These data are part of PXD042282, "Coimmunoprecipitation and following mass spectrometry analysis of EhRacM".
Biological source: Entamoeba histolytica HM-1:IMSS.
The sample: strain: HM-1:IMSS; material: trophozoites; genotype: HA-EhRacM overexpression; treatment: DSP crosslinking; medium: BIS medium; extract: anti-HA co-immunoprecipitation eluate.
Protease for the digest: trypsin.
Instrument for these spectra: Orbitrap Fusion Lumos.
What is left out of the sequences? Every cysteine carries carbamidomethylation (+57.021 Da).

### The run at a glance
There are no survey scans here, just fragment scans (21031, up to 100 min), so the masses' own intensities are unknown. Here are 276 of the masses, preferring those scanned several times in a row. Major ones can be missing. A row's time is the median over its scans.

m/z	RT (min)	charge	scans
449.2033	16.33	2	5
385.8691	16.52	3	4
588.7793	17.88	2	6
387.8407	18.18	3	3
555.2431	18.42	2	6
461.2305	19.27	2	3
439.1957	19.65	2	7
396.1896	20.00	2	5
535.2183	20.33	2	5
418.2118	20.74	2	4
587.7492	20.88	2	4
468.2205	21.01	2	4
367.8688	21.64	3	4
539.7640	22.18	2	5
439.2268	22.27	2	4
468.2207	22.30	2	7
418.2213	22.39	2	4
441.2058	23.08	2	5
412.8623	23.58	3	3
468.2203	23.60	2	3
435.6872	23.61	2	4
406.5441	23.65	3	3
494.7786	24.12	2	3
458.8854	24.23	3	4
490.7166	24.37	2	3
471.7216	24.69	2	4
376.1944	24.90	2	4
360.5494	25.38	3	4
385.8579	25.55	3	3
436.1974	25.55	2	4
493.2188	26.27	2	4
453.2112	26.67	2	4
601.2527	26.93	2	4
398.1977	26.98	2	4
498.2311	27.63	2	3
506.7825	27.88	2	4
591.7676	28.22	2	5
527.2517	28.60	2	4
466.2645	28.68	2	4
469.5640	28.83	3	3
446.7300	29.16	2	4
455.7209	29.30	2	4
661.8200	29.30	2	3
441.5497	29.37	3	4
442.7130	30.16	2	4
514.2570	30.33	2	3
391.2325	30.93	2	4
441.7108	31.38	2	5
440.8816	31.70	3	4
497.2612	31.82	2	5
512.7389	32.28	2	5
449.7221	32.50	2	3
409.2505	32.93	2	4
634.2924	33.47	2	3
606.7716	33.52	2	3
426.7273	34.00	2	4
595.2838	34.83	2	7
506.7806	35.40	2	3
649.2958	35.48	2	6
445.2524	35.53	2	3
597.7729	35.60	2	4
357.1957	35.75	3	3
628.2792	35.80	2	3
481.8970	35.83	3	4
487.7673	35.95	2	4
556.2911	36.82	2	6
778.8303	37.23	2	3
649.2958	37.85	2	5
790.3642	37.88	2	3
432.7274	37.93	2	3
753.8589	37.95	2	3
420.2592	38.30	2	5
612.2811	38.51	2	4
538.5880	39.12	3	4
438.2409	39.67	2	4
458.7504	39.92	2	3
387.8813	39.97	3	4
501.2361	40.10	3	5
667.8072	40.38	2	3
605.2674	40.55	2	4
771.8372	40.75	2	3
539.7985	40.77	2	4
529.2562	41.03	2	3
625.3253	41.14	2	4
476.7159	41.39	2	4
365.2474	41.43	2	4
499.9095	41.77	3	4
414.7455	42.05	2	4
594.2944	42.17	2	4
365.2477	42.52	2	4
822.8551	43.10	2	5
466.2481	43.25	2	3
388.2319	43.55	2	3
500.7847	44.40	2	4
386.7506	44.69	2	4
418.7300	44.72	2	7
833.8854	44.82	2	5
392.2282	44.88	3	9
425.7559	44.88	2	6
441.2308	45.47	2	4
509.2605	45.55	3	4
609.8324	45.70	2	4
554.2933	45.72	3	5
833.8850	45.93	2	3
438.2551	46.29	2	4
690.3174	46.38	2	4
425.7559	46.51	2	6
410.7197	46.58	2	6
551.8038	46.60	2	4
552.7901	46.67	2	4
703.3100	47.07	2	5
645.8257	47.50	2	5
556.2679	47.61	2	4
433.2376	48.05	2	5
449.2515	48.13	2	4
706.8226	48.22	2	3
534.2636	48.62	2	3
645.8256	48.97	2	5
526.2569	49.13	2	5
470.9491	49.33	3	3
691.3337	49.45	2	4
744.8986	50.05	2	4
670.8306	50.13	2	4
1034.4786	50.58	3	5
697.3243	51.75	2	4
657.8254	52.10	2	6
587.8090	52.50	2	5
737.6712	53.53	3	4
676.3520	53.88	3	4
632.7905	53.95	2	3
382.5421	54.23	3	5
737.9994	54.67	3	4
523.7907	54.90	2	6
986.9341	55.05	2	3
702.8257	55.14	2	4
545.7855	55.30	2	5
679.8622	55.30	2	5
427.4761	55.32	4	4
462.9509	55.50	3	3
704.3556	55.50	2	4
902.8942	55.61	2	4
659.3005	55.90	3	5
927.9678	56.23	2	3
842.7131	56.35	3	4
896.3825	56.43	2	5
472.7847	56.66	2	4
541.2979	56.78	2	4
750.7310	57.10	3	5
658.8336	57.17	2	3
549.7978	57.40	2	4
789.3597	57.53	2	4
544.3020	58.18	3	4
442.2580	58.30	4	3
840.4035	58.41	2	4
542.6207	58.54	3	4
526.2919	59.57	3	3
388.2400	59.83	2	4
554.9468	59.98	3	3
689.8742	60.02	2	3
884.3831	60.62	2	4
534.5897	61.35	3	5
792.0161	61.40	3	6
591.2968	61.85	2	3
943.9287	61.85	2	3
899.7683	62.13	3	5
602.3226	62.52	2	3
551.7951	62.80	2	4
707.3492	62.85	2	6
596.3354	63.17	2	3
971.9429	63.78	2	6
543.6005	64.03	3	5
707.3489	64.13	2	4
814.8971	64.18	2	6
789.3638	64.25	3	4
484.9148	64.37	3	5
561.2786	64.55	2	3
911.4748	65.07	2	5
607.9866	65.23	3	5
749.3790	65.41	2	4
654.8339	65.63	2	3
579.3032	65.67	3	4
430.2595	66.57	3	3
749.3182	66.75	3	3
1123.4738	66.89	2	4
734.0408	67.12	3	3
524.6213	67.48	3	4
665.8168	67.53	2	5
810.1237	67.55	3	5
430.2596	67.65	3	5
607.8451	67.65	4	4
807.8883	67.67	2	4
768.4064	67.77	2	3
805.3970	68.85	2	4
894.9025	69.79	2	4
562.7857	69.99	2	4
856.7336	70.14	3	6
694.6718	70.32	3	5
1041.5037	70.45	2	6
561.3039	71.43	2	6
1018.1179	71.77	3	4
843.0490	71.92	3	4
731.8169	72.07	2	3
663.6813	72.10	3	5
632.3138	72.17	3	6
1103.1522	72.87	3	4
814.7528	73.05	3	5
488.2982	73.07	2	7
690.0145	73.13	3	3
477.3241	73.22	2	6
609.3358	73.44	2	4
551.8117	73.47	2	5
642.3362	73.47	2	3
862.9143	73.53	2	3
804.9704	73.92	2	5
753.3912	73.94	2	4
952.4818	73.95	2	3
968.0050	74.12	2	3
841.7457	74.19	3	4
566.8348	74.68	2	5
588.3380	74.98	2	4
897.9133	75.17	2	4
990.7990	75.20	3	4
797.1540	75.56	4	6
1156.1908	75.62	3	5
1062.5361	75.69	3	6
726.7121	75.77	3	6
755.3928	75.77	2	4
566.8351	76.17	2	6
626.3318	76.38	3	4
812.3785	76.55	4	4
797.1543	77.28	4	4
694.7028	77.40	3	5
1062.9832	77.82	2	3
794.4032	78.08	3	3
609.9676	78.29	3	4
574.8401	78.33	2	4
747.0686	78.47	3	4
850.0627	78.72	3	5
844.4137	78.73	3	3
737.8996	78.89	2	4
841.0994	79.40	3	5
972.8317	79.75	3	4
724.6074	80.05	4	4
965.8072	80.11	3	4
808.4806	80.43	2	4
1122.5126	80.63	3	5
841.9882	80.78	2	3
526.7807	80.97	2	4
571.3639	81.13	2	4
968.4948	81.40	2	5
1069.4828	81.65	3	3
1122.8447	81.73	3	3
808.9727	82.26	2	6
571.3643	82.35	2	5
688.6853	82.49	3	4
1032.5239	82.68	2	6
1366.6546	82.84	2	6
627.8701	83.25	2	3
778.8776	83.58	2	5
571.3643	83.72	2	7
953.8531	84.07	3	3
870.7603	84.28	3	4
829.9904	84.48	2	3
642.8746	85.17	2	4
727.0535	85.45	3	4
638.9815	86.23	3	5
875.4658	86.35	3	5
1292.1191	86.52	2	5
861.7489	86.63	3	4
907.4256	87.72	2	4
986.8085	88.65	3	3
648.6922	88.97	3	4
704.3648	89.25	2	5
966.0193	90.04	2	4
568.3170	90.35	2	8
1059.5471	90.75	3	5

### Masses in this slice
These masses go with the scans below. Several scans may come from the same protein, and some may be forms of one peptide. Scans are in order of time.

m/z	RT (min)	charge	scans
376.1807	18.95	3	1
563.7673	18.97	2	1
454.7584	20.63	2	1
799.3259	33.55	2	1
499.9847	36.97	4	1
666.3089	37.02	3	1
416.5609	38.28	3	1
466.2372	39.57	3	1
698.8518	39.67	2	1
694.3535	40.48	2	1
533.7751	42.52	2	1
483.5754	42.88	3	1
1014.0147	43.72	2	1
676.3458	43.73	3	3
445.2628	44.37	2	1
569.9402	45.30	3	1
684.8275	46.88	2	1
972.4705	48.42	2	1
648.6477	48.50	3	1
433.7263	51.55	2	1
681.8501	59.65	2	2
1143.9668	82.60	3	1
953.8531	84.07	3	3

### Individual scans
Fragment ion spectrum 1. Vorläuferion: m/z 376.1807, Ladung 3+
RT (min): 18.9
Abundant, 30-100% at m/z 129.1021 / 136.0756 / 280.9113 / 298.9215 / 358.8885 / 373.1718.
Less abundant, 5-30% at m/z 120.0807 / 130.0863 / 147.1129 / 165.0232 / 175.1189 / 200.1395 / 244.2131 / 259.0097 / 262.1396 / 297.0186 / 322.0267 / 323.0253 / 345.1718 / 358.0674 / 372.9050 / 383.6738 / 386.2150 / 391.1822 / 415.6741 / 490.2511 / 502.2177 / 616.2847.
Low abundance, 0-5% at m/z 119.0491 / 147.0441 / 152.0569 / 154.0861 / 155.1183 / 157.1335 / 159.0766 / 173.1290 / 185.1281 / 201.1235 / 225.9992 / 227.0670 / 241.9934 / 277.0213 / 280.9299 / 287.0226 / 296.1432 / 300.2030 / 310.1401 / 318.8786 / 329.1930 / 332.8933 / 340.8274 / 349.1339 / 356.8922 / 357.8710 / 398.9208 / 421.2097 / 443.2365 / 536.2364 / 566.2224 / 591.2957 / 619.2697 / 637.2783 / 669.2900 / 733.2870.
Candidate: YKEDTVEDK (confident, 99%)
Assignments: [(136.08, "imm. Y"), (129.10, "y1-H2O"), (373.17, "y3-H2O"), (147.11, "y1"), (262.14, "y2"), (391.18, "y3"), (130.09, "y1-NH3"), (490.25, "y4"), (637.28, "b5"), (536.24, "b4"), (310.14, "b5-H2O++"), (619.27, "b5-H2O"), (421.21, "b3"), (591.30, "y5")]

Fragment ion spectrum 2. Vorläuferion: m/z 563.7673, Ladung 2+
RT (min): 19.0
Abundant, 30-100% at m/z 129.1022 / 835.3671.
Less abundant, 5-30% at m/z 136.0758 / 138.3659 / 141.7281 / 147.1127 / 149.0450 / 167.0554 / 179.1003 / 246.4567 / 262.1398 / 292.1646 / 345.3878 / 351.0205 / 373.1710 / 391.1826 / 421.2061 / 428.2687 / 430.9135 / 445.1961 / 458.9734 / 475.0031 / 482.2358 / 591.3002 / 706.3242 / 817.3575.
Same neutral mass as scan 1, in a different charge state and at about the same time. Recurring here: scan 1's b3, y1, y2, y3 and y5.
Candidate: YKEDTVEDK (confident, 99%)
Assignments: [(129.10, "y1-H2O"), (835.37, "y7"), (136.08, "imm. Y"), (262.14, "y2"), (482.24, "y8++"), (706.32, "y6"), (391.18, "y3"), (817.36, "y7-H2O"), (147.11, "y1"), (373.17, "y3-H2O"), (292.16, "b2"), (445.20, "internal-EDTV"), (591.30, "y5"), (421.21, "b3")]

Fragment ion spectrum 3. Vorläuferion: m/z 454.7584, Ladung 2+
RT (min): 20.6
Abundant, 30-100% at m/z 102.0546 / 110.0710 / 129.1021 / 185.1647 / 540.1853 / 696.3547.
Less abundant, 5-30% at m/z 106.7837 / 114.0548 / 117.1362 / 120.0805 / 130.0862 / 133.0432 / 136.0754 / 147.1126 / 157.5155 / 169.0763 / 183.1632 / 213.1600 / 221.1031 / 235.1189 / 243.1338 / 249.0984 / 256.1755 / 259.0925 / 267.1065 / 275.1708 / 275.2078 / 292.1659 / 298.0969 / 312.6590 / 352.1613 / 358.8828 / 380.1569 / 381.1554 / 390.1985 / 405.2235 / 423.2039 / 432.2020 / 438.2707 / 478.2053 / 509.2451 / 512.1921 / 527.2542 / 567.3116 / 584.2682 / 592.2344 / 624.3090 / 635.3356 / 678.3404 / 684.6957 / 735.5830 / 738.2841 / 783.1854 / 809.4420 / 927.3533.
Candidate: VIEEYKK (confident, 99%)
Assignments: [(185.16, "a2"), (129.10, "y1-H2O"), (696.35, "y5"), (102.05, "imm. E"), (147.11, "y1"), (809.44, "y6"), (130.09, "y1-NH3"), (678.34, "y5-H2O"), (213.16, "b2"), (275.21, "y2"), (136.08, "imm. Y"), (438.27, "y3"), (405.22, "y6++"), (567.31, "y4")]

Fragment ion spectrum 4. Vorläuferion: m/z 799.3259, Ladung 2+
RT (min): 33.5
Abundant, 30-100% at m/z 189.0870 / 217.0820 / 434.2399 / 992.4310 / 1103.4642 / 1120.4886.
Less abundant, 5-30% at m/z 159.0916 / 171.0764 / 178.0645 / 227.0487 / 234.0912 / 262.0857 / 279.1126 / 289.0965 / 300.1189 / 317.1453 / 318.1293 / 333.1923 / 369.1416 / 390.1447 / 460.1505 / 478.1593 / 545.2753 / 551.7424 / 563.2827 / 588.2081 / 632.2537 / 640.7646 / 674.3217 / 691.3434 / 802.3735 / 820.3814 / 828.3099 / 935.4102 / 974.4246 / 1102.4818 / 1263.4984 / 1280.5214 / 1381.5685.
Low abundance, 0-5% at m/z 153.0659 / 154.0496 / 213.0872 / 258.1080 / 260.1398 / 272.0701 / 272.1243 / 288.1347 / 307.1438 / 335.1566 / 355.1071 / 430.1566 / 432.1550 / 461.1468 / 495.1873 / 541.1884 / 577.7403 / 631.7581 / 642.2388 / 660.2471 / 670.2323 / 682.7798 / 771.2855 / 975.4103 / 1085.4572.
Candidate: SETCQGDEQETWK (confident, 99%)
Assignments: [(992.43, "y8"), (217.08, "b2"), (1103.46, "y9-NH3"), (189.09, "a2"), (1120.49, "y9"), (434.24, "y3"), (333.19, "y2"), (262.09, "internal-TC"), (1280.52, "y10"), (820.38, "y6"), (318.13, "b3"), (563.28, "y4"), (1381.57, "y11"), (935.41, "y7"), (691.34, "y5"), (289.10, "internal-CQ"), (300.12, "b3-H2O"), (159.09, "imm. W"), (1102.48, "y9-H2O"), (640.76, "y10++"), (632.25, "y10-NH3++"), (390.14, "internal-TCQ"), (234.09, "internal-TC-CO"), (460.15, "b4-H2O"), (551.74, "y9-H2O++"), (802.37, "y6-H2O"), (545.28, "y4-H2O"), (974.42, "y8-H2O"), (1263.50, "y10-NH3"), (478.16, "b4"), (588.21, "b5-H2O"), (258.11, "internal-EQ"), (682.78, "y11-NH3++"), (288.13, "internal-TW"), (975.41, "y8-NH3"), (461.15, "internal-CQGD"), (631.76, "y10-H2O++"), (430.16, "internal-QGDE"), (260.14, "internal-TW-CO")]

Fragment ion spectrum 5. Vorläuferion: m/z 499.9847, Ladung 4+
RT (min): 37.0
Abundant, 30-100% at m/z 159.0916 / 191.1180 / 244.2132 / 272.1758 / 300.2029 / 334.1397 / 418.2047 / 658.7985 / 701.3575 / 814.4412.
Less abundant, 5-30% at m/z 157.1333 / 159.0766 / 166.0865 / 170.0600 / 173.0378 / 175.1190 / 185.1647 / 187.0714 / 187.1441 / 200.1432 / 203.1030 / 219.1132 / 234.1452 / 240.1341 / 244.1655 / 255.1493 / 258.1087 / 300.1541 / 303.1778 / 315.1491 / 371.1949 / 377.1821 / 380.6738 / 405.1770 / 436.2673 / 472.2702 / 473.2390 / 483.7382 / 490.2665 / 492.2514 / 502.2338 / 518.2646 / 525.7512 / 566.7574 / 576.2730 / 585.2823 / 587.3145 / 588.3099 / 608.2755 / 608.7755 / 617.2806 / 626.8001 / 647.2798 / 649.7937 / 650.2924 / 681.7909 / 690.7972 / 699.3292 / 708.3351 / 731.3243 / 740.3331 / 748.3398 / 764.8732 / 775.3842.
Candidate: FADALVM(ox)TENNKEM(ox)HSK (confident, 99%)
Assignments: [(334.14, "b3"), (191.12, "a2"), (658.80, "y11-CH4SO++"), (405.18, "b4"), (617.28, "y10++"), (690.80, "y11++"), (258.11, "internal-ADA"), (518.26, "b5"), (490.27, "a5"), (219.11, "b2"), (681.79, "y11-H2O++"), (234.15, "y2"), (300.15, "internal-DAL"), (371.19, "internal-ADAL"), (585.28, "y10-CH4SO++"), (566.76, "y9++"), (608.78, "y10-H2O++ iso1"), (608.28, "y10-H2O++"), (502.23, "y8++"), (647.28, "y5"), (377.18, "a4"), (775.38, "y6")]

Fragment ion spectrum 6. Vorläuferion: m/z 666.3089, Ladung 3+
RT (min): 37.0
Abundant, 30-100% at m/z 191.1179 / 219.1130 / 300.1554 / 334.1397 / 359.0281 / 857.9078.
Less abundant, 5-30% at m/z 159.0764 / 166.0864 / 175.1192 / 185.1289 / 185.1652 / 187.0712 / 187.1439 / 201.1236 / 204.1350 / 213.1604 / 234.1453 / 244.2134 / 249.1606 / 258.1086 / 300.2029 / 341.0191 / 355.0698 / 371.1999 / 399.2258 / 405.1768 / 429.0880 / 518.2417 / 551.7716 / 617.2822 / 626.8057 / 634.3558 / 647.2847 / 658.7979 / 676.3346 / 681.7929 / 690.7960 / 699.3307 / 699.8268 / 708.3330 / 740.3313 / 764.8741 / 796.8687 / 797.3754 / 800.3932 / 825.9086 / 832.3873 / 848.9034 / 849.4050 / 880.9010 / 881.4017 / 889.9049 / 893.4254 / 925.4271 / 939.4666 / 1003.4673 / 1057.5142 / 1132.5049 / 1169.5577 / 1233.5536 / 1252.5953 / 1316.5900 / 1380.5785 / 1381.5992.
Same neutral mass as scan 5, in a different charge state and at about the same time. Shared peaks include scan 5's b2, b3, b4, y2, y5, y10++ and y11++.
Candidate: FADALVM(ox)TENNKEM(ox)HSK (confident, 99%)
Assignments: [(191.12, "a2"), (219.11, "b2"), (334.14, "b3"), (300.16, "internal-DAL"), (857.91, "y15-CH4SO++"), (740.33, "b13++"), (690.80, "y11++"), (658.80, "y11-CH4SO++"), (889.90, "y15++"), (1316.59, "y11-CH4SO"), (258.11, "internal-ADA"), (1233.55, "y10"), (797.38, "y13++ iso1"), (764.87, "y13-CH4SO++"), (893.43, "y16-CH4SO++"), (187.07, "internal-AD"), (925.43, "y16++"), (1169.56, "y10-CH4SO"), (832.39, "y14++"), (405.18, "b4"), (234.15, "y2"), (371.20, "y3"), (800.39, "y14-CH4SO++"), (796.87, "y13++"), (1380.58, "y11"), (1132.50, "y9"), (647.28, "y5"), (213.16, "internal-LV"), (1003.47, "y8"), (939.47, "y8-CH4SO"), (881.40, "y15-NH3++"), (399.23, "internal-DALV"), (518.24, "y4"), (185.17, "internal-LV-CO"), (617.28, "y10++"), (185.13, "internal-AL"), (880.90, "y15-H2O++"), (159.08, "internal-AD-CO"), (681.79, "y11-H2O++")]

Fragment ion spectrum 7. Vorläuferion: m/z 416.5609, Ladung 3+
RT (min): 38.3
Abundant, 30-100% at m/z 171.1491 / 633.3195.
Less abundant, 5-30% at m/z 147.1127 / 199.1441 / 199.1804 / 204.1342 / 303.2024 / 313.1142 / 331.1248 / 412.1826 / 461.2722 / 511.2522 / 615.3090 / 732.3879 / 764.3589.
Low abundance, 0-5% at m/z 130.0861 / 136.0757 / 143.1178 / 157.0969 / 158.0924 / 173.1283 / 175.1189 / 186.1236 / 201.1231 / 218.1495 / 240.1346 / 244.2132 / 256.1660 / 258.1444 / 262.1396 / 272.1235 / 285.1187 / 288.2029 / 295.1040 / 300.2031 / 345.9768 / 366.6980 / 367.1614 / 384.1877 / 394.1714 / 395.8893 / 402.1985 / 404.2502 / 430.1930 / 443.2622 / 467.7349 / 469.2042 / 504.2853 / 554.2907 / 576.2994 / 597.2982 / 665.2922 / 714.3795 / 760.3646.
Candidate: LISGIVCKDDK (probable, 90%)
Assignments: [(199.18, "a2"), (147.11, "y1"), (764.36, "y6"), (511.25, "y9++"), (665.29, "y5"), (130.09, "y1-NH3"), (262.14, "y2"), (467.73, "y8++")]

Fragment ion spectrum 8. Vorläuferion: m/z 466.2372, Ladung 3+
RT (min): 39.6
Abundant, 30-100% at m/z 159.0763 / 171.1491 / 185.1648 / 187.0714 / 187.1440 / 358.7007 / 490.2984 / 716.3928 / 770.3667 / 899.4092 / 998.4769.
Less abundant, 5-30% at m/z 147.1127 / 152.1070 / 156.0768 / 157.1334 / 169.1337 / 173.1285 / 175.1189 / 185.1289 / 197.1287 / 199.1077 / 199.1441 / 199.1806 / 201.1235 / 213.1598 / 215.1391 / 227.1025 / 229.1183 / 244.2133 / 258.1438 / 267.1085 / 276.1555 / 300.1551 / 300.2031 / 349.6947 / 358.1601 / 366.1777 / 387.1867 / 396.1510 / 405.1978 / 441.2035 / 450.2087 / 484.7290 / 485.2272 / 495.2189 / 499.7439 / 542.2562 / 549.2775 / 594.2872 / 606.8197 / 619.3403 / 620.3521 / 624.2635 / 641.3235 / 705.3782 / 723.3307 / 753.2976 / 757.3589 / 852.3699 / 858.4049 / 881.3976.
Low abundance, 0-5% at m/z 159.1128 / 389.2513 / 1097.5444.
Candidate: GEIVVEEVHEEK (confident, 99%)
Assignments: [(899.41, "y7"), (159.08, "a2"), (187.07, "b2"), (998.48, "y8"), (770.37, "y6"), (542.26, "y4"), (499.74, "y8++"), (641.32, "y5"), (881.40, "y7-H2O"), (549.28, "y9++"), (147.11, "y1"), (300.16, "b3"), (495.22, "internal-EEVH"), (441.20, "y7-H2O++"), (450.21, "y7++"), (405.20, "y3"), (258.14, "y2-H2O"), (387.19, "y3-H2O"), (366.18, "internal-EVH"), (358.16, "internal-VEE"), (396.15, "internal-HEE"), (276.16, "y2"), (1097.54, "y9")]

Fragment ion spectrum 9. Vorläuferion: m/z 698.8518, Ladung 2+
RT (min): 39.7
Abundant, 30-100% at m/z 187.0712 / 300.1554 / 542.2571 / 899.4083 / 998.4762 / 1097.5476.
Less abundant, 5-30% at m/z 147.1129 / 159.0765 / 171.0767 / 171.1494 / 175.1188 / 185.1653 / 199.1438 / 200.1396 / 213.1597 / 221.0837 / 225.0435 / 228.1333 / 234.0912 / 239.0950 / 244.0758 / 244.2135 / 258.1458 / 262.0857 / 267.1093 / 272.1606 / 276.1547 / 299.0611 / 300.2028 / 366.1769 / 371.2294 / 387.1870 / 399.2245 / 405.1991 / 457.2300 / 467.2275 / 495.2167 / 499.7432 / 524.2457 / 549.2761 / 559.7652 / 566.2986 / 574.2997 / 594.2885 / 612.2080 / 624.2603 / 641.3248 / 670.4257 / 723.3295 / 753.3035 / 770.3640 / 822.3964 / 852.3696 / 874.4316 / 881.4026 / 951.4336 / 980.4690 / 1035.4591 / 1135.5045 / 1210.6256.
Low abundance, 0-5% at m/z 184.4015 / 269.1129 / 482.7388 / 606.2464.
The same neutral mass as scan 8, in a different charge state and at about the same time. The peaks in common include scan 8's y4, y5, y6, y7, y8, y8++, y9 and y9++.
Candidate: GEIVVEEVHEEK (confident, 99%)
Assignments: [(998.48, "y8"), (300.16, "b3"), (899.41, "y7"), (1097.55, "y9"), (187.07, "b2"), (542.26, "y4"), (147.11, "y1"), (399.22, "b4"), (185.17, "internal-IV-CO"), (770.36, "y6"), (159.08, "a2"), (641.32, "y5"), (272.16, "a3"), (371.23, "a4"), (213.16, "internal-IV"), (1210.63, "y10"), (267.11, "internal-HE"), (549.28, "y9++"), (258.15, "y2-H2O"), (387.19, "y3-H2O"), (171.15, "internal-VV-CO"), (276.15, "y2"), (499.74, "y8++"), (405.20, "y3"), (881.40, "y7-H2O"), (366.18, "internal-EVH"), (495.22, "internal-EEVH"), (199.14, "internal-VV"), (524.25, "y4-H2O"), (980.47, "y8-H2O"), (457.23, "internal-VVEE")]

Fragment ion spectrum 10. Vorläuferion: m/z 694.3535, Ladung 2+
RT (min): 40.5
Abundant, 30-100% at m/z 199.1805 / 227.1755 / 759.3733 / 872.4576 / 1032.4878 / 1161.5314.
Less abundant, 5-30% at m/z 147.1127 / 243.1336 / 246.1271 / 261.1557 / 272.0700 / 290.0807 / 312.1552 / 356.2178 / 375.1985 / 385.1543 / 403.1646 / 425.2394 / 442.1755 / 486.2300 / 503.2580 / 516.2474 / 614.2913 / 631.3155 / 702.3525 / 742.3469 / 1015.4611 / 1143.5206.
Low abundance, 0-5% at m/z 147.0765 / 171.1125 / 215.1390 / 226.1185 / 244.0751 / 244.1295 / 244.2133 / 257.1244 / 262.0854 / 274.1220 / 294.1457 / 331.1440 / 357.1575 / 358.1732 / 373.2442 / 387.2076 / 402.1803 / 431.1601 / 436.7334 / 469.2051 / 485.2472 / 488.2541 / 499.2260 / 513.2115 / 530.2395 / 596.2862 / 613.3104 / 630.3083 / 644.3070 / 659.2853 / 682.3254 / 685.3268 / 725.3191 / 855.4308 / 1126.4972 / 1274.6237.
Candidate: LIECLGAQQNNK (confident, 99%)
Assignments: [(199.18, "a2"), (759.37, "y7"), (1161.53, "y10"), (227.18, "b2"), (872.46, "y8"), (1032.49, "y9"), (290.08, "internal-EC"), (375.20, "y3"), (702.35, "y6"), (403.16, "internal-IEC"), (356.22, "b3"), (742.35, "y7-NH3"), (503.26, "y4"), (631.32, "y5"), (272.07, "internal-EC-H2O"), (1143.52, "y10-H2O"), (614.29, "y5-NH3"), (486.23, "y4-NH3"), (516.25, "b4"), (261.16, "y2"), (246.13, "internal-CL-CO"), (385.15, "internal-IEC-H2O"), (147.11, "y1"), (1015.46, "y9-NH3"), (243.13, "internal-IE"), (257.12, "internal-QQ"), (855.43, "y8-NH3"), (274.12, "internal-CL"), (262.09, "internal-EC-CO"), (485.25, "y4-H2O"), (488.25, "a4"), (215.14, "internal-IE-CO"), (358.17, "y3-NH3"), (331.14, "internal-CLG"), (436.73, "y8++"), (1274.62, "y11"), (171.11, "internal-LG"), (685.33, "y6-NH3"), (244.13, "y2-NH3"), (402.18, "internal-CLGA")]

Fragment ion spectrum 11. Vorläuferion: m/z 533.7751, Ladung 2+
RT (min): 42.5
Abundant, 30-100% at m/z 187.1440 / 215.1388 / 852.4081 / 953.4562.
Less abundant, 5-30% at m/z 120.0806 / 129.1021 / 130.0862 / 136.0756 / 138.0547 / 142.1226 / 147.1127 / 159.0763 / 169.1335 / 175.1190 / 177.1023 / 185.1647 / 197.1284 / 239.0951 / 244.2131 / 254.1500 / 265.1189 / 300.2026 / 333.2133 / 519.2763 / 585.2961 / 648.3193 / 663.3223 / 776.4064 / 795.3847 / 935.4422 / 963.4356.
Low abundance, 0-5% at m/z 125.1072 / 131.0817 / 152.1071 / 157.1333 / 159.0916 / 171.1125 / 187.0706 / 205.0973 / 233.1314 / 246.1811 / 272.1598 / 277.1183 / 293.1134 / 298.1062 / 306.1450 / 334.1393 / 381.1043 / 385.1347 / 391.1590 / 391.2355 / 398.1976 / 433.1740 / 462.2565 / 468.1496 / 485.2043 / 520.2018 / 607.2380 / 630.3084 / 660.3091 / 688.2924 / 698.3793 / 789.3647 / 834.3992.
Candidate: ITGFEGESVK (confident, 99%)
Assignments: [(852.41, "y8"), (953.46, "y9"), (187.14, "a2"), (215.14, "b2"), (519.28, "y5"), (648.32, "y6"), (120.08, "imm. F"), (147.11, "y1"), (129.10, "y1-H2O"), (333.21, "y3"), (795.38, "y7"), (130.09, "y1-NH3"), (254.15, "b3-H2O"), (177.10, "internal-GF-CO"), (935.44, "y9-H2O"), (197.13, "b2-H2O"), (159.08, "internal-TG"), (205.10, "internal-GF"), (630.31, "y6-H2O"), (131.08, "internal-TG-CO"), (277.12, "internal-FE"), (834.40, "y8-H2O"), (187.07, "internal-EG"), (462.26, "y4"), (334.14, "internal-GFE"), (246.18, "y2"), (391.16, "internal-GFEG"), (398.20, "y7++"), (306.15, "internal-TGF"), (272.16, "b3")]

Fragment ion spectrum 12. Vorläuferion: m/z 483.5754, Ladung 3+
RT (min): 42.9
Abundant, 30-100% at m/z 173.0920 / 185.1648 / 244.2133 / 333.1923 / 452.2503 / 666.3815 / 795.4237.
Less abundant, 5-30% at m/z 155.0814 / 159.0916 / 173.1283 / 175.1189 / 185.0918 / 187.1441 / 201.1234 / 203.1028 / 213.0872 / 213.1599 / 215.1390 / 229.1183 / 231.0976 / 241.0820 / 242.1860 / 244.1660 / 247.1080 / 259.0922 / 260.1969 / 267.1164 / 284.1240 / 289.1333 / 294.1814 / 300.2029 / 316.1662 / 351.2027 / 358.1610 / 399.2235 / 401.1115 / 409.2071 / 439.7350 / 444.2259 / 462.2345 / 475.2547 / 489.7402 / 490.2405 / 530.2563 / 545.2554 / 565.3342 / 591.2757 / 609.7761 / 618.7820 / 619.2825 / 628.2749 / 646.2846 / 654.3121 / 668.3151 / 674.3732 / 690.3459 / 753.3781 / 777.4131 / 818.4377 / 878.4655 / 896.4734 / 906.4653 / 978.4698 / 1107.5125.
Candidate: IVEECKVEEWK (confident, 99%)
Assignments: [(185.16, "a2"), (333.19, "y2"), (609.78, "y9-H2O++"), (159.09, "imm. W"), (690.35, "y5"), (668.32, "y10++"), (213.16, "b2"), (619.28, "y9++ iso1"), (545.26, "y8-H2O++"), (618.78, "y9++"), (978.47, "y7"), (591.28, "y4"), (818.44, "y6"), (1107.51, "y8"), (490.24, "y7++ iso1"), (489.74, "y7++"), (462.23, "y3"), (358.16, "internal-VEE"), (444.23, "y3-H2O"), (316.17, "y2-NH3")]
Further peaks fit a co-eluting peptide: ATETITGFK, 2+, precursor 484.26. Ions: b2 173.09, y2 294.18, y3 351.20, y4 452.25, y5 565.33, y6 666.38, y7 795.42, y8 896.47

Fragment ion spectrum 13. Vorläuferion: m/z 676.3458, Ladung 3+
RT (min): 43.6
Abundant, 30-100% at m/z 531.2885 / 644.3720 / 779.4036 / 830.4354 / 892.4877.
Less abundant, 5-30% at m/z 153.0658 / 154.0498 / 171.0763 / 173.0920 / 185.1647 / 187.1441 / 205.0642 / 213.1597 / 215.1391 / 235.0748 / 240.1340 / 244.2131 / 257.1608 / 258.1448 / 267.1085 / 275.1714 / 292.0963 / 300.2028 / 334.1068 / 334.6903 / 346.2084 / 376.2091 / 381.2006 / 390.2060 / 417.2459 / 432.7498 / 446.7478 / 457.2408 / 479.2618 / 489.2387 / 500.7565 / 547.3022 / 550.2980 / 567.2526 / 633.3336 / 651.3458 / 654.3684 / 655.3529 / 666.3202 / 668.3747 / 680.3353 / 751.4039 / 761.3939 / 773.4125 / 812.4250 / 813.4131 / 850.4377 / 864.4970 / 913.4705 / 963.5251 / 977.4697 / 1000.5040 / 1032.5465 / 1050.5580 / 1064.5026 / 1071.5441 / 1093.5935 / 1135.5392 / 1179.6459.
Candidate: IVEHATQLASM(ox)GELNAAQK (confident, 99%)
Assignments: [(779.40, "b7"), (830.44, "y8"), (892.49, "b8"), (644.37, "y6"), (531.29, "y5"), (1064.50, "y10"), (963.53, "b9"), (761.39, "b7-H2O"), (185.16, "a2"), (1000.50, "y10-CH4SO"), (346.21, "y3"), (417.25, "y4"), (550.30, "b5"), (651.35, "b6"), (235.07, "internal-SM(ox)"), (390.21, "b7++"), (258.14, "y2-NH3"), (1032.55, "b10-H2O"), (275.17, "y2"), (773.41, "y7"), (977.47, "y9"), (213.16, "b2"), (257.16, "y2-H2O"), (913.47, "y9-CH4SO"), (633.33, "b6-H2O"), (381.20, "b7-H2O++"), (479.26, "b4"), (173.09, "internal-AT"), (446.75, "b8++"), (1135.54, "y11"), (267.11, "internal-EH"), (489.24, "y9++"), (457.24, "y9-CH4SO++"), (680.34, "y13-NH3++"), (1071.54, "y11-CH4SO"), (205.06, "internal-M(ox)G"), (813.41, "y8-NH3"), (864.50, "a8"), (334.11, "internal-M(ox)GE"), (1050.56, "b10"), (812.43, "y8-H2O"), (240.13, "b4++"), (751.40, "a7"), (292.10, "internal-SM(ox)G")]

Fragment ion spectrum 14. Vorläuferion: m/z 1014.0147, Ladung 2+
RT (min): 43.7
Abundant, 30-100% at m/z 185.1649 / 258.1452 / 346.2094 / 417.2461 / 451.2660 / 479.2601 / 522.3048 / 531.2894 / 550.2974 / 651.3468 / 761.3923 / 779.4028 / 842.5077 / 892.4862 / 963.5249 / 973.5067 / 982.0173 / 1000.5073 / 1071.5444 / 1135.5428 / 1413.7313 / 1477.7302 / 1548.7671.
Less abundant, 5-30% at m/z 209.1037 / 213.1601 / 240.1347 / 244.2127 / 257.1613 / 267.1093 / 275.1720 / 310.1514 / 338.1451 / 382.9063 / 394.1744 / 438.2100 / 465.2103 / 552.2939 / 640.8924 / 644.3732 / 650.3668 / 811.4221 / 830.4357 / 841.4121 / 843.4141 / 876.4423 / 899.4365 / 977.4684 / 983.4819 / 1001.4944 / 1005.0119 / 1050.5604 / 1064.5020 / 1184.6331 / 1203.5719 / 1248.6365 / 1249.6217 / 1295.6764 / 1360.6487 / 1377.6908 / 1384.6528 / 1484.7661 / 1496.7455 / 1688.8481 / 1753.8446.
Same neutral mass as scan 13, in a different charge state and at about the same time. Shared peaks include that scan's y3, y4, y5, y6, y8, y9, y10 and y11.
Candidate: IVEHATQLASM(ox)GELNAAQK (confident, 99%)
Assignments: [(550.30, "b5"), (982.02, "parent-CH4SO++"), (963.52, "b9"), (779.40, "b7"), (479.26, "b4"), (892.49, "b8"), (1135.54, "y11"), (258.15, "y2-NH3"), (651.35, "b6"), (1477.73, "y14"), (346.21, "y3"), (417.25, "y4"), (451.27, "a4"), (1548.77, "y15"), (761.39, "b7-H2O"), (531.29, "y5"), (1413.73, "y14-CH4SO"), (1071.54, "y11-CH4SO"), (1000.51, "y10-CH4SO"), (522.30, "a5"), (185.16, "a2"), (1064.50, "y10"), (1484.77, "y15-CH4SO"), (275.17, "y2"), (830.44, "y8"), (209.10, "internal-HA"), (843.41, "y16++"), (644.37, "y6"), (267.11, "internal-EH"), (338.15, "internal-EHA"), (1005.01, "parent-H2O++"), (1184.63, "y12-CH4SO"), (1050.56, "b10"), (1248.64, "y12"), (257.16, "y2-H2O"), (977.47, "y9"), (841.41, "b16++"), (1496.75, "b14"), (811.42, "y16-CH4SO++"), (310.15, "internal-HAT"), (213.16, "b2"), (1688.85, "b17-CH4SO"), (438.21, "internal-HATQ"), (899.44, "y17-NH3++")]

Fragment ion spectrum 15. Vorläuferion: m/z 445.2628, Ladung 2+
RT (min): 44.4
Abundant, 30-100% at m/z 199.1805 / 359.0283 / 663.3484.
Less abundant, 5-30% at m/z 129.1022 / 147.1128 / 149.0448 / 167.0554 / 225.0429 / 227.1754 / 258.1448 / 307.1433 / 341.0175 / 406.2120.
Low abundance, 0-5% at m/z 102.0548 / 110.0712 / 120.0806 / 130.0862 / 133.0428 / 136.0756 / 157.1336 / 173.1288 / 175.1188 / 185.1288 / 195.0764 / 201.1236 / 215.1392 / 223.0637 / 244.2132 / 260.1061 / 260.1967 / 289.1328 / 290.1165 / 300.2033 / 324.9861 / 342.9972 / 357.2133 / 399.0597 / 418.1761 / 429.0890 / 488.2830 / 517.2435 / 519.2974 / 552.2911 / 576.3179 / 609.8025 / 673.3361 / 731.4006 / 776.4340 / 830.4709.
Relative to scan 7, this peptide measures about 358.15 Da lighter. Shared peaks include that scan's y1. Shifted by that mass: that scan's y5 to 307.14 (y2 here), y6 to 406.21 (y3 here).
Candidate: LISGIVCK (confident, 99%)
Assignments: [(199.18, "a2"), (663.35, "y6"), (307.14, "y2"), (258.14, "internal-ISG"), (406.21, "y3"), (129.10, "y1-H2O"), (227.18, "b2"), (147.11, "y1"), (776.43, "y7"), (357.21, "internal-SGIV"), (576.32, "y5"), (130.09, "y1-NH3"), (289.13, "y2-H2O"), (133.04, "imm. C(cam)"), (290.12, "y2-NH3"), (519.30, "y4")]

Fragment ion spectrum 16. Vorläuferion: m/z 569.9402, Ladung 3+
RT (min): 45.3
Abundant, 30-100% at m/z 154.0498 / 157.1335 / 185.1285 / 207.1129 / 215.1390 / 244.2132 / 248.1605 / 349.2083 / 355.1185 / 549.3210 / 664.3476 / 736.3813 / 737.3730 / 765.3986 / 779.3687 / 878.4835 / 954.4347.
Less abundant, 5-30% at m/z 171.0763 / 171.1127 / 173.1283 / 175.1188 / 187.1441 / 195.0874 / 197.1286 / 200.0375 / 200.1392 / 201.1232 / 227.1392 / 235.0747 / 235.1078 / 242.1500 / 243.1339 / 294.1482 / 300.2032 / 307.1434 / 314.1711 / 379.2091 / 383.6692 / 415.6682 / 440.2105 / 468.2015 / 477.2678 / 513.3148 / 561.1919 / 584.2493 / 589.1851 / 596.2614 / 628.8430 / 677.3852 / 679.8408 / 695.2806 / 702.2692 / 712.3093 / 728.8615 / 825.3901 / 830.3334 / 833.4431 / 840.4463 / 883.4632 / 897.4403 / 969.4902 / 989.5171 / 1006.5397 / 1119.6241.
Candidate: SM(ox)CGHIQLTDSITTK (confident, 99%)
Assignments: [(765.40, "y7"), (664.35, "y6"), (349.21, "y3"), (737.37, "y13++"), (878.48, "y8"), (549.32, "y5"), (355.12, "internal-CGH"), (248.16, "y2"), (1006.54, "y9"), (235.07, "b2"), (589.19, "b5"), (830.33, "b7"), (171.08, "b2-CH4SO"), (989.52, "y9-NH3"), (628.84, "y11++"), (1119.62, "y10"), (468.20, "internal-CGHI"), (702.27, "b6"), (728.86, "y13-NH3++"), (415.67, "b7++"), (561.19, "a5"), (379.21, "internal-HIQ")]

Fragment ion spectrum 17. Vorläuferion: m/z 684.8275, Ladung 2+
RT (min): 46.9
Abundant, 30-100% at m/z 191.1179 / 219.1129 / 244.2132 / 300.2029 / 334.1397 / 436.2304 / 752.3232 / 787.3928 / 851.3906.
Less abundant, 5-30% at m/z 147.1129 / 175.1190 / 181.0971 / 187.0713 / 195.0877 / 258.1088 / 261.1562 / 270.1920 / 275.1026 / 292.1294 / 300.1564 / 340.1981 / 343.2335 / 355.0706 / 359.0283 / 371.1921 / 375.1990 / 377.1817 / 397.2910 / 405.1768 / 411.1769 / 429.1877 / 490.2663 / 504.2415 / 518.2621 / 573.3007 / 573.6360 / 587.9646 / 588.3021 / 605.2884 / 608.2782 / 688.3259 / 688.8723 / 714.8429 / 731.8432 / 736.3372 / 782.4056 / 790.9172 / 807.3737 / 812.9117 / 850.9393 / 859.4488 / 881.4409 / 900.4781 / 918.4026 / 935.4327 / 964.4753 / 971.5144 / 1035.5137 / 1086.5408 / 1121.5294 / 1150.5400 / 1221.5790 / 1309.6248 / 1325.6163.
Against scan 6, the neutral mass is about 628.26 Da lighter. Recurring here: that scan's b2, b3 and b4. Shifted by that mass: scan 6's y8 to 375.20 (y3 here), y9 to 504.24 (y4 here), y10 to 605.29 (y5 here), y11 to 752.32 (y6 here).
Candidate: FADALVM(ox)TENNK (confident, 99%)
Assignments: [(334.14, "b3"), (191.12, "a2"), (851.39, "y7"), (752.32, "y6"), (219.11, "b2"), (787.39, "y7-CH4SO"), (605.29, "y5"), (405.18, "b4"), (688.33, "y6-CH4SO"), (1086.54, "y10-CH4SO"), (1150.54, "y10"), (964.48, "y8"), (900.48, "y8-CH4SO"), (375.20, "y3"), (258.11, "internal-ADA"), (300.16, "internal-DAL"), (1035.51, "y9"), (518.26, "b5"), (504.24, "y4"), (377.18, "a4"), (490.27, "a5"), (261.16, "y2"), (971.51, "y9-CH4SO"), (147.11, "y1"), (371.19, "internal-ADAL"), (1221.58, "y11")]

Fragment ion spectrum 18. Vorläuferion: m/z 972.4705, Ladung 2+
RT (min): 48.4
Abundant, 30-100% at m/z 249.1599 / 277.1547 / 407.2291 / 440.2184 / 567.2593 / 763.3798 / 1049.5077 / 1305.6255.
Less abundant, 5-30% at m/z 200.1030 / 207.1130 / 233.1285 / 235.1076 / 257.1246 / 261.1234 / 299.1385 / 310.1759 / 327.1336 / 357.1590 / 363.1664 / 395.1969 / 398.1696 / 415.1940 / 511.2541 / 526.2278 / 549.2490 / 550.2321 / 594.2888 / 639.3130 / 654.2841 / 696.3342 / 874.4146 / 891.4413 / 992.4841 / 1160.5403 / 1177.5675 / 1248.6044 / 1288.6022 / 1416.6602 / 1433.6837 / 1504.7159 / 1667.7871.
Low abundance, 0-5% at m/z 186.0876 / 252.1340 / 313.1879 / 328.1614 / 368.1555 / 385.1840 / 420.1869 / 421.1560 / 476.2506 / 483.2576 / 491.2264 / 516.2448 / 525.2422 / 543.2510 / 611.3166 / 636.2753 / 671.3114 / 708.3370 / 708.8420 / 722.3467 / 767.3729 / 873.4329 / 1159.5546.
Candidate: IYYAQGAQGTQPVCPYK (confident, 99%)
Assignments: [(763.38, "y6"), (277.15, "b2"), (407.23, "y3"), (1305.63, "y12"), (249.16, "a2"), (567.26, "y4"), (1049.51, "y9"), (440.22, "b3"), (1160.54, "y10-NH3"), (1248.60, "y11"), (1177.57, "y10"), (363.17, "internal-YAQ"), (1416.66, "y13-NH3"), (1433.68, "y13"), (1504.72, "y14"), (357.16, "internal-PVC"), (327.13, "internal-YY"), (874.41, "y7-NH3"), (398.17, "internal-YYA"), (235.11, "internal-YA"), (200.10, "internal-AQ"), (257.12, "internal-AQG"), (511.25, "b4"), (299.14, "internal-YY-CO"), (992.48, "y8"), (310.18, "y2"), (526.23, "internal-YYAQ"), (207.11, "internal-YA-CO"), (1667.79, "y15"), (891.44, "y7"), (1288.60, "y12-NH3"), (550.23, "y4-NH3"), (261.12, "internal-PY"), (233.13, "internal-PY-CO"), (549.25, "y4-H2O"), (415.19, "internal-QGTQ"), (639.31, "b5"), (696.33, "b6"), (611.32, "a5"), (483.26, "a4"), (1159.55, "y10-H2O"), (767.37, "b7"), (420.19, "internal-YAQG"), (708.84, "y13-H2O++ iso1"), (186.09, "internal-QG"), (421.16, "internal-CPY"), (328.16, "internal-AQGA"), (708.34, "y13-H2O++"), (385.18, "internal-QGAQ")]

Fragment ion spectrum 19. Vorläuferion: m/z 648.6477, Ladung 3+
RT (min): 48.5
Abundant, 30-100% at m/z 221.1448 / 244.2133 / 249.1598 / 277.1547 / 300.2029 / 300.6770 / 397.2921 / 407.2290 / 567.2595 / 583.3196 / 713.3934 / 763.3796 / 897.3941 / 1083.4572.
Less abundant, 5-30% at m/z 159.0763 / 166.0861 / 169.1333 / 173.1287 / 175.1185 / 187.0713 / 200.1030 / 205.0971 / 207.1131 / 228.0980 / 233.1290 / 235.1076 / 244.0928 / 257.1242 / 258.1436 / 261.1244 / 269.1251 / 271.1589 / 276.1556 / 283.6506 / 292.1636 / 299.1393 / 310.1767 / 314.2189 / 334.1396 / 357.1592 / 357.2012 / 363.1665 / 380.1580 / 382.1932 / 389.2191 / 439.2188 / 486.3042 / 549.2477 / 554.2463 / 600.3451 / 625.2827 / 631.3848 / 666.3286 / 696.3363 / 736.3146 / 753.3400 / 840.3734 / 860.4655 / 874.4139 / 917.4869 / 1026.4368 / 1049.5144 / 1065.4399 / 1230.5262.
The same neutral mass as scan 18, at another charge and at about the same time. Shared peaks include scan 18's b2, b6, y2, y3, y4, y6 and y9.
Candidate: IYYAQGAQGTQPVCPYK (confident, 99%)
Assignments: [(763.38, "y6"), (249.16, "a2"), (407.23, "y3"), (277.15, "b2"), (567.26, "y4"), (874.41, "y7-NH3"), (382.19, "y6++"), (357.16, "internal-PVC"), (1049.51, "y9"), (257.12, "internal-AQG"), (363.17, "internal-YAQ"), (292.16, "y2-H2O"), (310.18, "y2"), (666.33, "y5"), (389.22, "y3-H2O"), (696.34, "b6"), (549.25, "y4-H2O")]

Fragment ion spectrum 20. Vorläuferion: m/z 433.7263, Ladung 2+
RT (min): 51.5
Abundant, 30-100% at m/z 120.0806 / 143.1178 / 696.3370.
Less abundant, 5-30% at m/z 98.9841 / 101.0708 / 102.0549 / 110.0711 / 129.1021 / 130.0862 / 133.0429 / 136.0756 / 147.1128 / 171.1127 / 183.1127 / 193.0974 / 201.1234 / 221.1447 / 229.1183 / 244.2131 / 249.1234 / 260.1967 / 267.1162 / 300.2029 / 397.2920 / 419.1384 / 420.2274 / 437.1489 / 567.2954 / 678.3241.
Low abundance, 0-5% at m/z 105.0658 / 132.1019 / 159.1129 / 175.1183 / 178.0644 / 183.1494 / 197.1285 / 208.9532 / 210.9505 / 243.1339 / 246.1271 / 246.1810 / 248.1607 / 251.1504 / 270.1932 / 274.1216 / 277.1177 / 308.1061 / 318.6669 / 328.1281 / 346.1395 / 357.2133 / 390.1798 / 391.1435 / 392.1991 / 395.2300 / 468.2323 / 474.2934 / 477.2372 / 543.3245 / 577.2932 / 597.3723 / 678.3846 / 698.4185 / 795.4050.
Candidate: AVEFCIK (confident, 99%)
Assignments: [(143.12, "a2"), (696.34, "y5"), (120.08, "imm. F"), (129.10, "y1-H2O"), (171.11, "b2"), (567.30, "y4"), (133.04, "imm. C(cam)"), (147.11, "y1"), (437.15, "internal-EFC"), (420.23, "y3"), (201.12, "internal-VE-CO"), (419.14, "internal-EFC-H2O"), (678.32, "y5-H2O"), (260.20, "y2"), (130.09, "y1-NH3"), (102.05, "imm. E"), (229.12, "internal-VE"), (249.12, "internal-EF-CO"), (308.11, "internal-FC"), (277.12, "internal-EF"), (246.13, "internal-CI-CO"), (795.41, "y6"), (274.12, "internal-CI")]

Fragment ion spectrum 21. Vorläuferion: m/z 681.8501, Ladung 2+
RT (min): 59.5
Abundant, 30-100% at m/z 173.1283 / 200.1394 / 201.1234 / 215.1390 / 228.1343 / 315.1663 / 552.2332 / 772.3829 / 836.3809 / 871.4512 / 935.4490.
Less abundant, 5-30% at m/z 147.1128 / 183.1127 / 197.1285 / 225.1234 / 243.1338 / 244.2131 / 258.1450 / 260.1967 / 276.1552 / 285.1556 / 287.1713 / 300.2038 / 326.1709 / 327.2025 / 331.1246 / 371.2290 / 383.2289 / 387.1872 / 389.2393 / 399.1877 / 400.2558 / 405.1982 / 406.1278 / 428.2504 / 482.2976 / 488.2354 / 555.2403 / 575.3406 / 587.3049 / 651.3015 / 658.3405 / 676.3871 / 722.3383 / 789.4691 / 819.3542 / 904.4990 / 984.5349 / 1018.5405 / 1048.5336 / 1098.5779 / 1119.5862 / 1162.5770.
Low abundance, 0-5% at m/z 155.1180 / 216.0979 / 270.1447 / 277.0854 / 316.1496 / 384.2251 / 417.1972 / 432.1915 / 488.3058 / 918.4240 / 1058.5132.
Candidate: SLNIVNAVM(ox)EEK (confident, 99%)
Assignments: [(173.13, "a2"), (315.17, "b3"), (935.45, "y8"), (836.38, "y7"), (200.14, "internal-LN-CO"), (201.12, "b2"), (871.45, "y8-CH4SO"), (772.38, "y7-CH4SO"), (228.13, "internal-LN"), (552.23, "y4"), (428.25, "b4"), (651.30, "y5"), (722.34, "y6"), (1162.58, "y10"), (147.11, "y1"), (1048.53, "y9"), (400.26, "a4"), (1098.58, "y10-CH4SO"), (488.24, "y4-CH4SO"), (984.53, "y9-CH4SO"), (285.16, "internal-VNA"), (658.34, "y6-CH4SO"), (405.20, "y3"), (183.11, "b2-H2O"), (387.19, "y3-H2O"), (587.30, "y5-CH4SO"), (276.16, "y2"), (327.20, "internal-NIV"), (406.13, "internal-M(ox)EE"), (287.17, "a3"), (258.15, "y2-H2O"), (819.35, "y7-NH3"), (277.09, "internal-M(ox)E"), (384.23, "internal-VNAV"), (432.19, "internal-NAVM(ox)"), (918.42, "y8-NH3")]

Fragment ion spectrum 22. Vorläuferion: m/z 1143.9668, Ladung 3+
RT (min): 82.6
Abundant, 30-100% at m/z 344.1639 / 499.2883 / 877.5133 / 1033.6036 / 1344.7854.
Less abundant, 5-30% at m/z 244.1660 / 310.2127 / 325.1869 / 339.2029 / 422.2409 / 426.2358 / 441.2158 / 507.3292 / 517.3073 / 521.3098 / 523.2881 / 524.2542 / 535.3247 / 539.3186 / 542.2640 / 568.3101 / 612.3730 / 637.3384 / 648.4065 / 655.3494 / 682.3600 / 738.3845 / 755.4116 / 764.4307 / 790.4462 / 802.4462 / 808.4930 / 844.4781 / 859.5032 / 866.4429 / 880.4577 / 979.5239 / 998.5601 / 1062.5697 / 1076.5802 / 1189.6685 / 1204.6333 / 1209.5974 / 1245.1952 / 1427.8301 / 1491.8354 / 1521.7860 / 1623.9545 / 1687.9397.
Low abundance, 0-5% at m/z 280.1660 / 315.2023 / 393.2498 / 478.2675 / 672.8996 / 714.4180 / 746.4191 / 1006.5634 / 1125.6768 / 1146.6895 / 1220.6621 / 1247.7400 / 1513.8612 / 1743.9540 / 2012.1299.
Candidate: TQPVLPQIPVM(ox)PTPVQPVM(ox)PTIPQPVLPSAPK (confident, 99%)
Assignments: [(1033.60, "y10"), (1344.79, "y13"), (344.16, "internal-PVM(ox)"), (499.29, "y5"), (877.51, "b8"), (310.21, "internal-PVL"), (808.49, "y8"), (1687.94, "y16"), (535.32, "internal-PVLPQ"), (539.32, "b5"), (325.19, "internal-QPV"), (542.26, "internal-PVM(ox)PT"), (648.41, "internal-PVLPQI"), (339.20, "internal-LPQ"), (244.17, "y2"), (521.31, "b5-H2O"), (1491.84, "y14"), (1623.95, "y16-CH4SO"), (422.24, "internal-PVQP"), (655.35, "internal-PVM(ox)PTI"), (612.37, "y6"), (764.43, "b7"), (844.48, "y16++"), (682.36, "internal-PQIPVM(ox)"), (426.24, "b4"), (859.50, "b8-H2O"), (1427.83, "y14-CH4SO"), (517.31, "y10++"), (441.22, "internal-PVM(ox)P"), (523.29, "internal-PTPVQ"), (1220.66, "b11"), (746.42, "y14++"), (1146.69, "y11"), (1006.56, "y19++"), (714.42, "y14-CH4SO++"), (672.90, "y13++"), (315.20, "y3"), (1247.74, "y12"), (2012.13, "y19")]

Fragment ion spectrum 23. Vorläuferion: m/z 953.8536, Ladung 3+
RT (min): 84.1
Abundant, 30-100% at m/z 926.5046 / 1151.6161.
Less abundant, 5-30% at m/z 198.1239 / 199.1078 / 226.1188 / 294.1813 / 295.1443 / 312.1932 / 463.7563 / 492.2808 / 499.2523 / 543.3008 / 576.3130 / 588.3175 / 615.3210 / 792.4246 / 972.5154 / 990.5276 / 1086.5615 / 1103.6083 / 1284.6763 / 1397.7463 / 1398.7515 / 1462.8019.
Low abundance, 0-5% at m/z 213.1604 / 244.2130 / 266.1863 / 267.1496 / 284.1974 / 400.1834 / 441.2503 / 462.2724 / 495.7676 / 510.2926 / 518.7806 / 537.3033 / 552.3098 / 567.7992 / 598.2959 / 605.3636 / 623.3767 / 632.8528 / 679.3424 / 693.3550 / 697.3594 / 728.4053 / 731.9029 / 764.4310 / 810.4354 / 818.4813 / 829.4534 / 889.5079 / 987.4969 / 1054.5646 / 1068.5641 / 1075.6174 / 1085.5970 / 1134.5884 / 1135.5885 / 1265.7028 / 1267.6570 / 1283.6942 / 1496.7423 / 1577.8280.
Candidate: FFPPVPASSGVPTLPTIPQPTLPNQTR (confident, 99%)
Assignments: [(1151.62, "y10"), (926.50, "y8"), (294.18, "internal-PPV"), (226.12, "internal-PQ"), (615.32, "y5"), (1086.56, "b11"), (1462.80, "y13"), (199.11, "internal-PT"), (576.31, "y10++"), (499.25, "internal-PASSGV"), (463.76, "y8++"), (1398.75, "b14 iso1"), (198.12, "internal-PQ-CO"), (1397.75, "b14"), (312.19, "internal-PTL"), (588.32, "b5"), (295.14, "b2"), (1054.56, "y9"), (567.80, "y10-NH3++"), (267.15, "a2"), (1135.59, "y10-NH3 iso1"), (537.30, "internal-PTIPQ"), (1134.59, "y10-NH3"), (632.85, "y11++"), (728.41, "y6"), (518.78, "y9-H2O++"), (829.45, "y7"), (510.29, "internal-PTLPT"), (462.27, "internal-PPVPA"), (623.38, "internal-PTLPTI"), (598.30, "y5-NH3"), (987.50, "b10"), (441.25, "internal-FPPV"), (1577.83, "b16-H2O"), (731.90, "y13++"), (400.18, "internal-PASSG")]

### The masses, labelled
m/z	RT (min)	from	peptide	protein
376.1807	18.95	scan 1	YKEDTVEDK	WD domain containing protein (A0A8U0WQ03)
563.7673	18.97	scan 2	YKEDTVEDK	WD domain containing protein (A0A8U0WQ03)
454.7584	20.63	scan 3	VIEEYKK	WD domain containing protein (A0A8U0WQ03)
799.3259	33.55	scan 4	SETCQGDEQETWK	WD domain containing protein (A0A8U0WQ03)
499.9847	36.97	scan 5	FADALVM(ox)TENNKEM(ox)HSK	WD domain containing protein (A0A8U0WQ03)
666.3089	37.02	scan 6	FADALVM(ox)TENNKEM(ox)HSK	WD domain containing protein (A0A8U0WQ03)
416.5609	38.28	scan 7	LISGIVCKDDK	WD domain containing protein (A0A8U0WQ03)
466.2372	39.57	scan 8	GEIVVEEVHEEK	WD domain containing protein (A0A8U0WQ03)
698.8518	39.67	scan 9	GEIVVEEVHEEK	WD domain containing protein (A0A8U0WQ03)
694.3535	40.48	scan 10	LIECLGAQQNNK	WD domain containing protein (A0A8U0WQ03)
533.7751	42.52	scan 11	ITGFEGESVK	WD domain containing protein (A0A8U0WQ03)
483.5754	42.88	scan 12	IVEECKVEEWK	WD domain containing protein (A0A8U0WQ03)
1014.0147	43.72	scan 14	IVEHATQLASM(ox)GELNAAQK	WD domain containing protein (A0A8U0WQ03)
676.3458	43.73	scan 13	IVEHATQLASM(ox)GELNAAQK	WD domain containing protein (A0A8U0WQ03)
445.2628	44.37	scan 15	LISGIVCK	WD domain containing protein (A0A8U0WQ03)
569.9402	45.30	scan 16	SM(ox)CGHIQLTDSITTK	WD domain containing protein (A0A8U0WQ03)
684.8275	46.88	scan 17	FADALVM(ox)TENNK	WD domain containing protein (A0A8U0WQ03)
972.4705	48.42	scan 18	IYYAQGAQGTQPVCPYK	WD domain containing protein (A0A8U0WQ03)
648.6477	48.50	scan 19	IYYAQGAQGTQPVCPYK	WD domain containing protein (A0A8U0WQ03)
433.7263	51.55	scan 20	AVEFCIK	WD domain containing protein (A0A8U0WQ03)
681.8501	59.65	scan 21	SLNIVNAVM(ox)EEK	WD domain containing protein (A0A8U0WQ03)
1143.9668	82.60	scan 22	TQPVLPQIPVM(ox)PTPVQPVM(ox)PTIPQPVLPSAPK	WD domain containing protein (A0A8U0WQ03)
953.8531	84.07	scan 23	FFPPVPASSGVPTLPTIPQPTLPNQTR	WD domain containing protein (A0A8U0WQ03)

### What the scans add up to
- Scans 1, 2, 3, 4, 5, 6, 7, 8, 9, 10, 11, 12, 13, 14, 15, 16, 17, 18, 19, 20, 21, 22 and 23: 18 peptides of WD domain containing protein (EHI_103410, A0A8U0WQ03). These scans cover residues 384-407, 412-421, 476-496, 510-516, 520-543, 551-562, 566-576, 646-691, 699-715 and 742-800 of its 998 residues.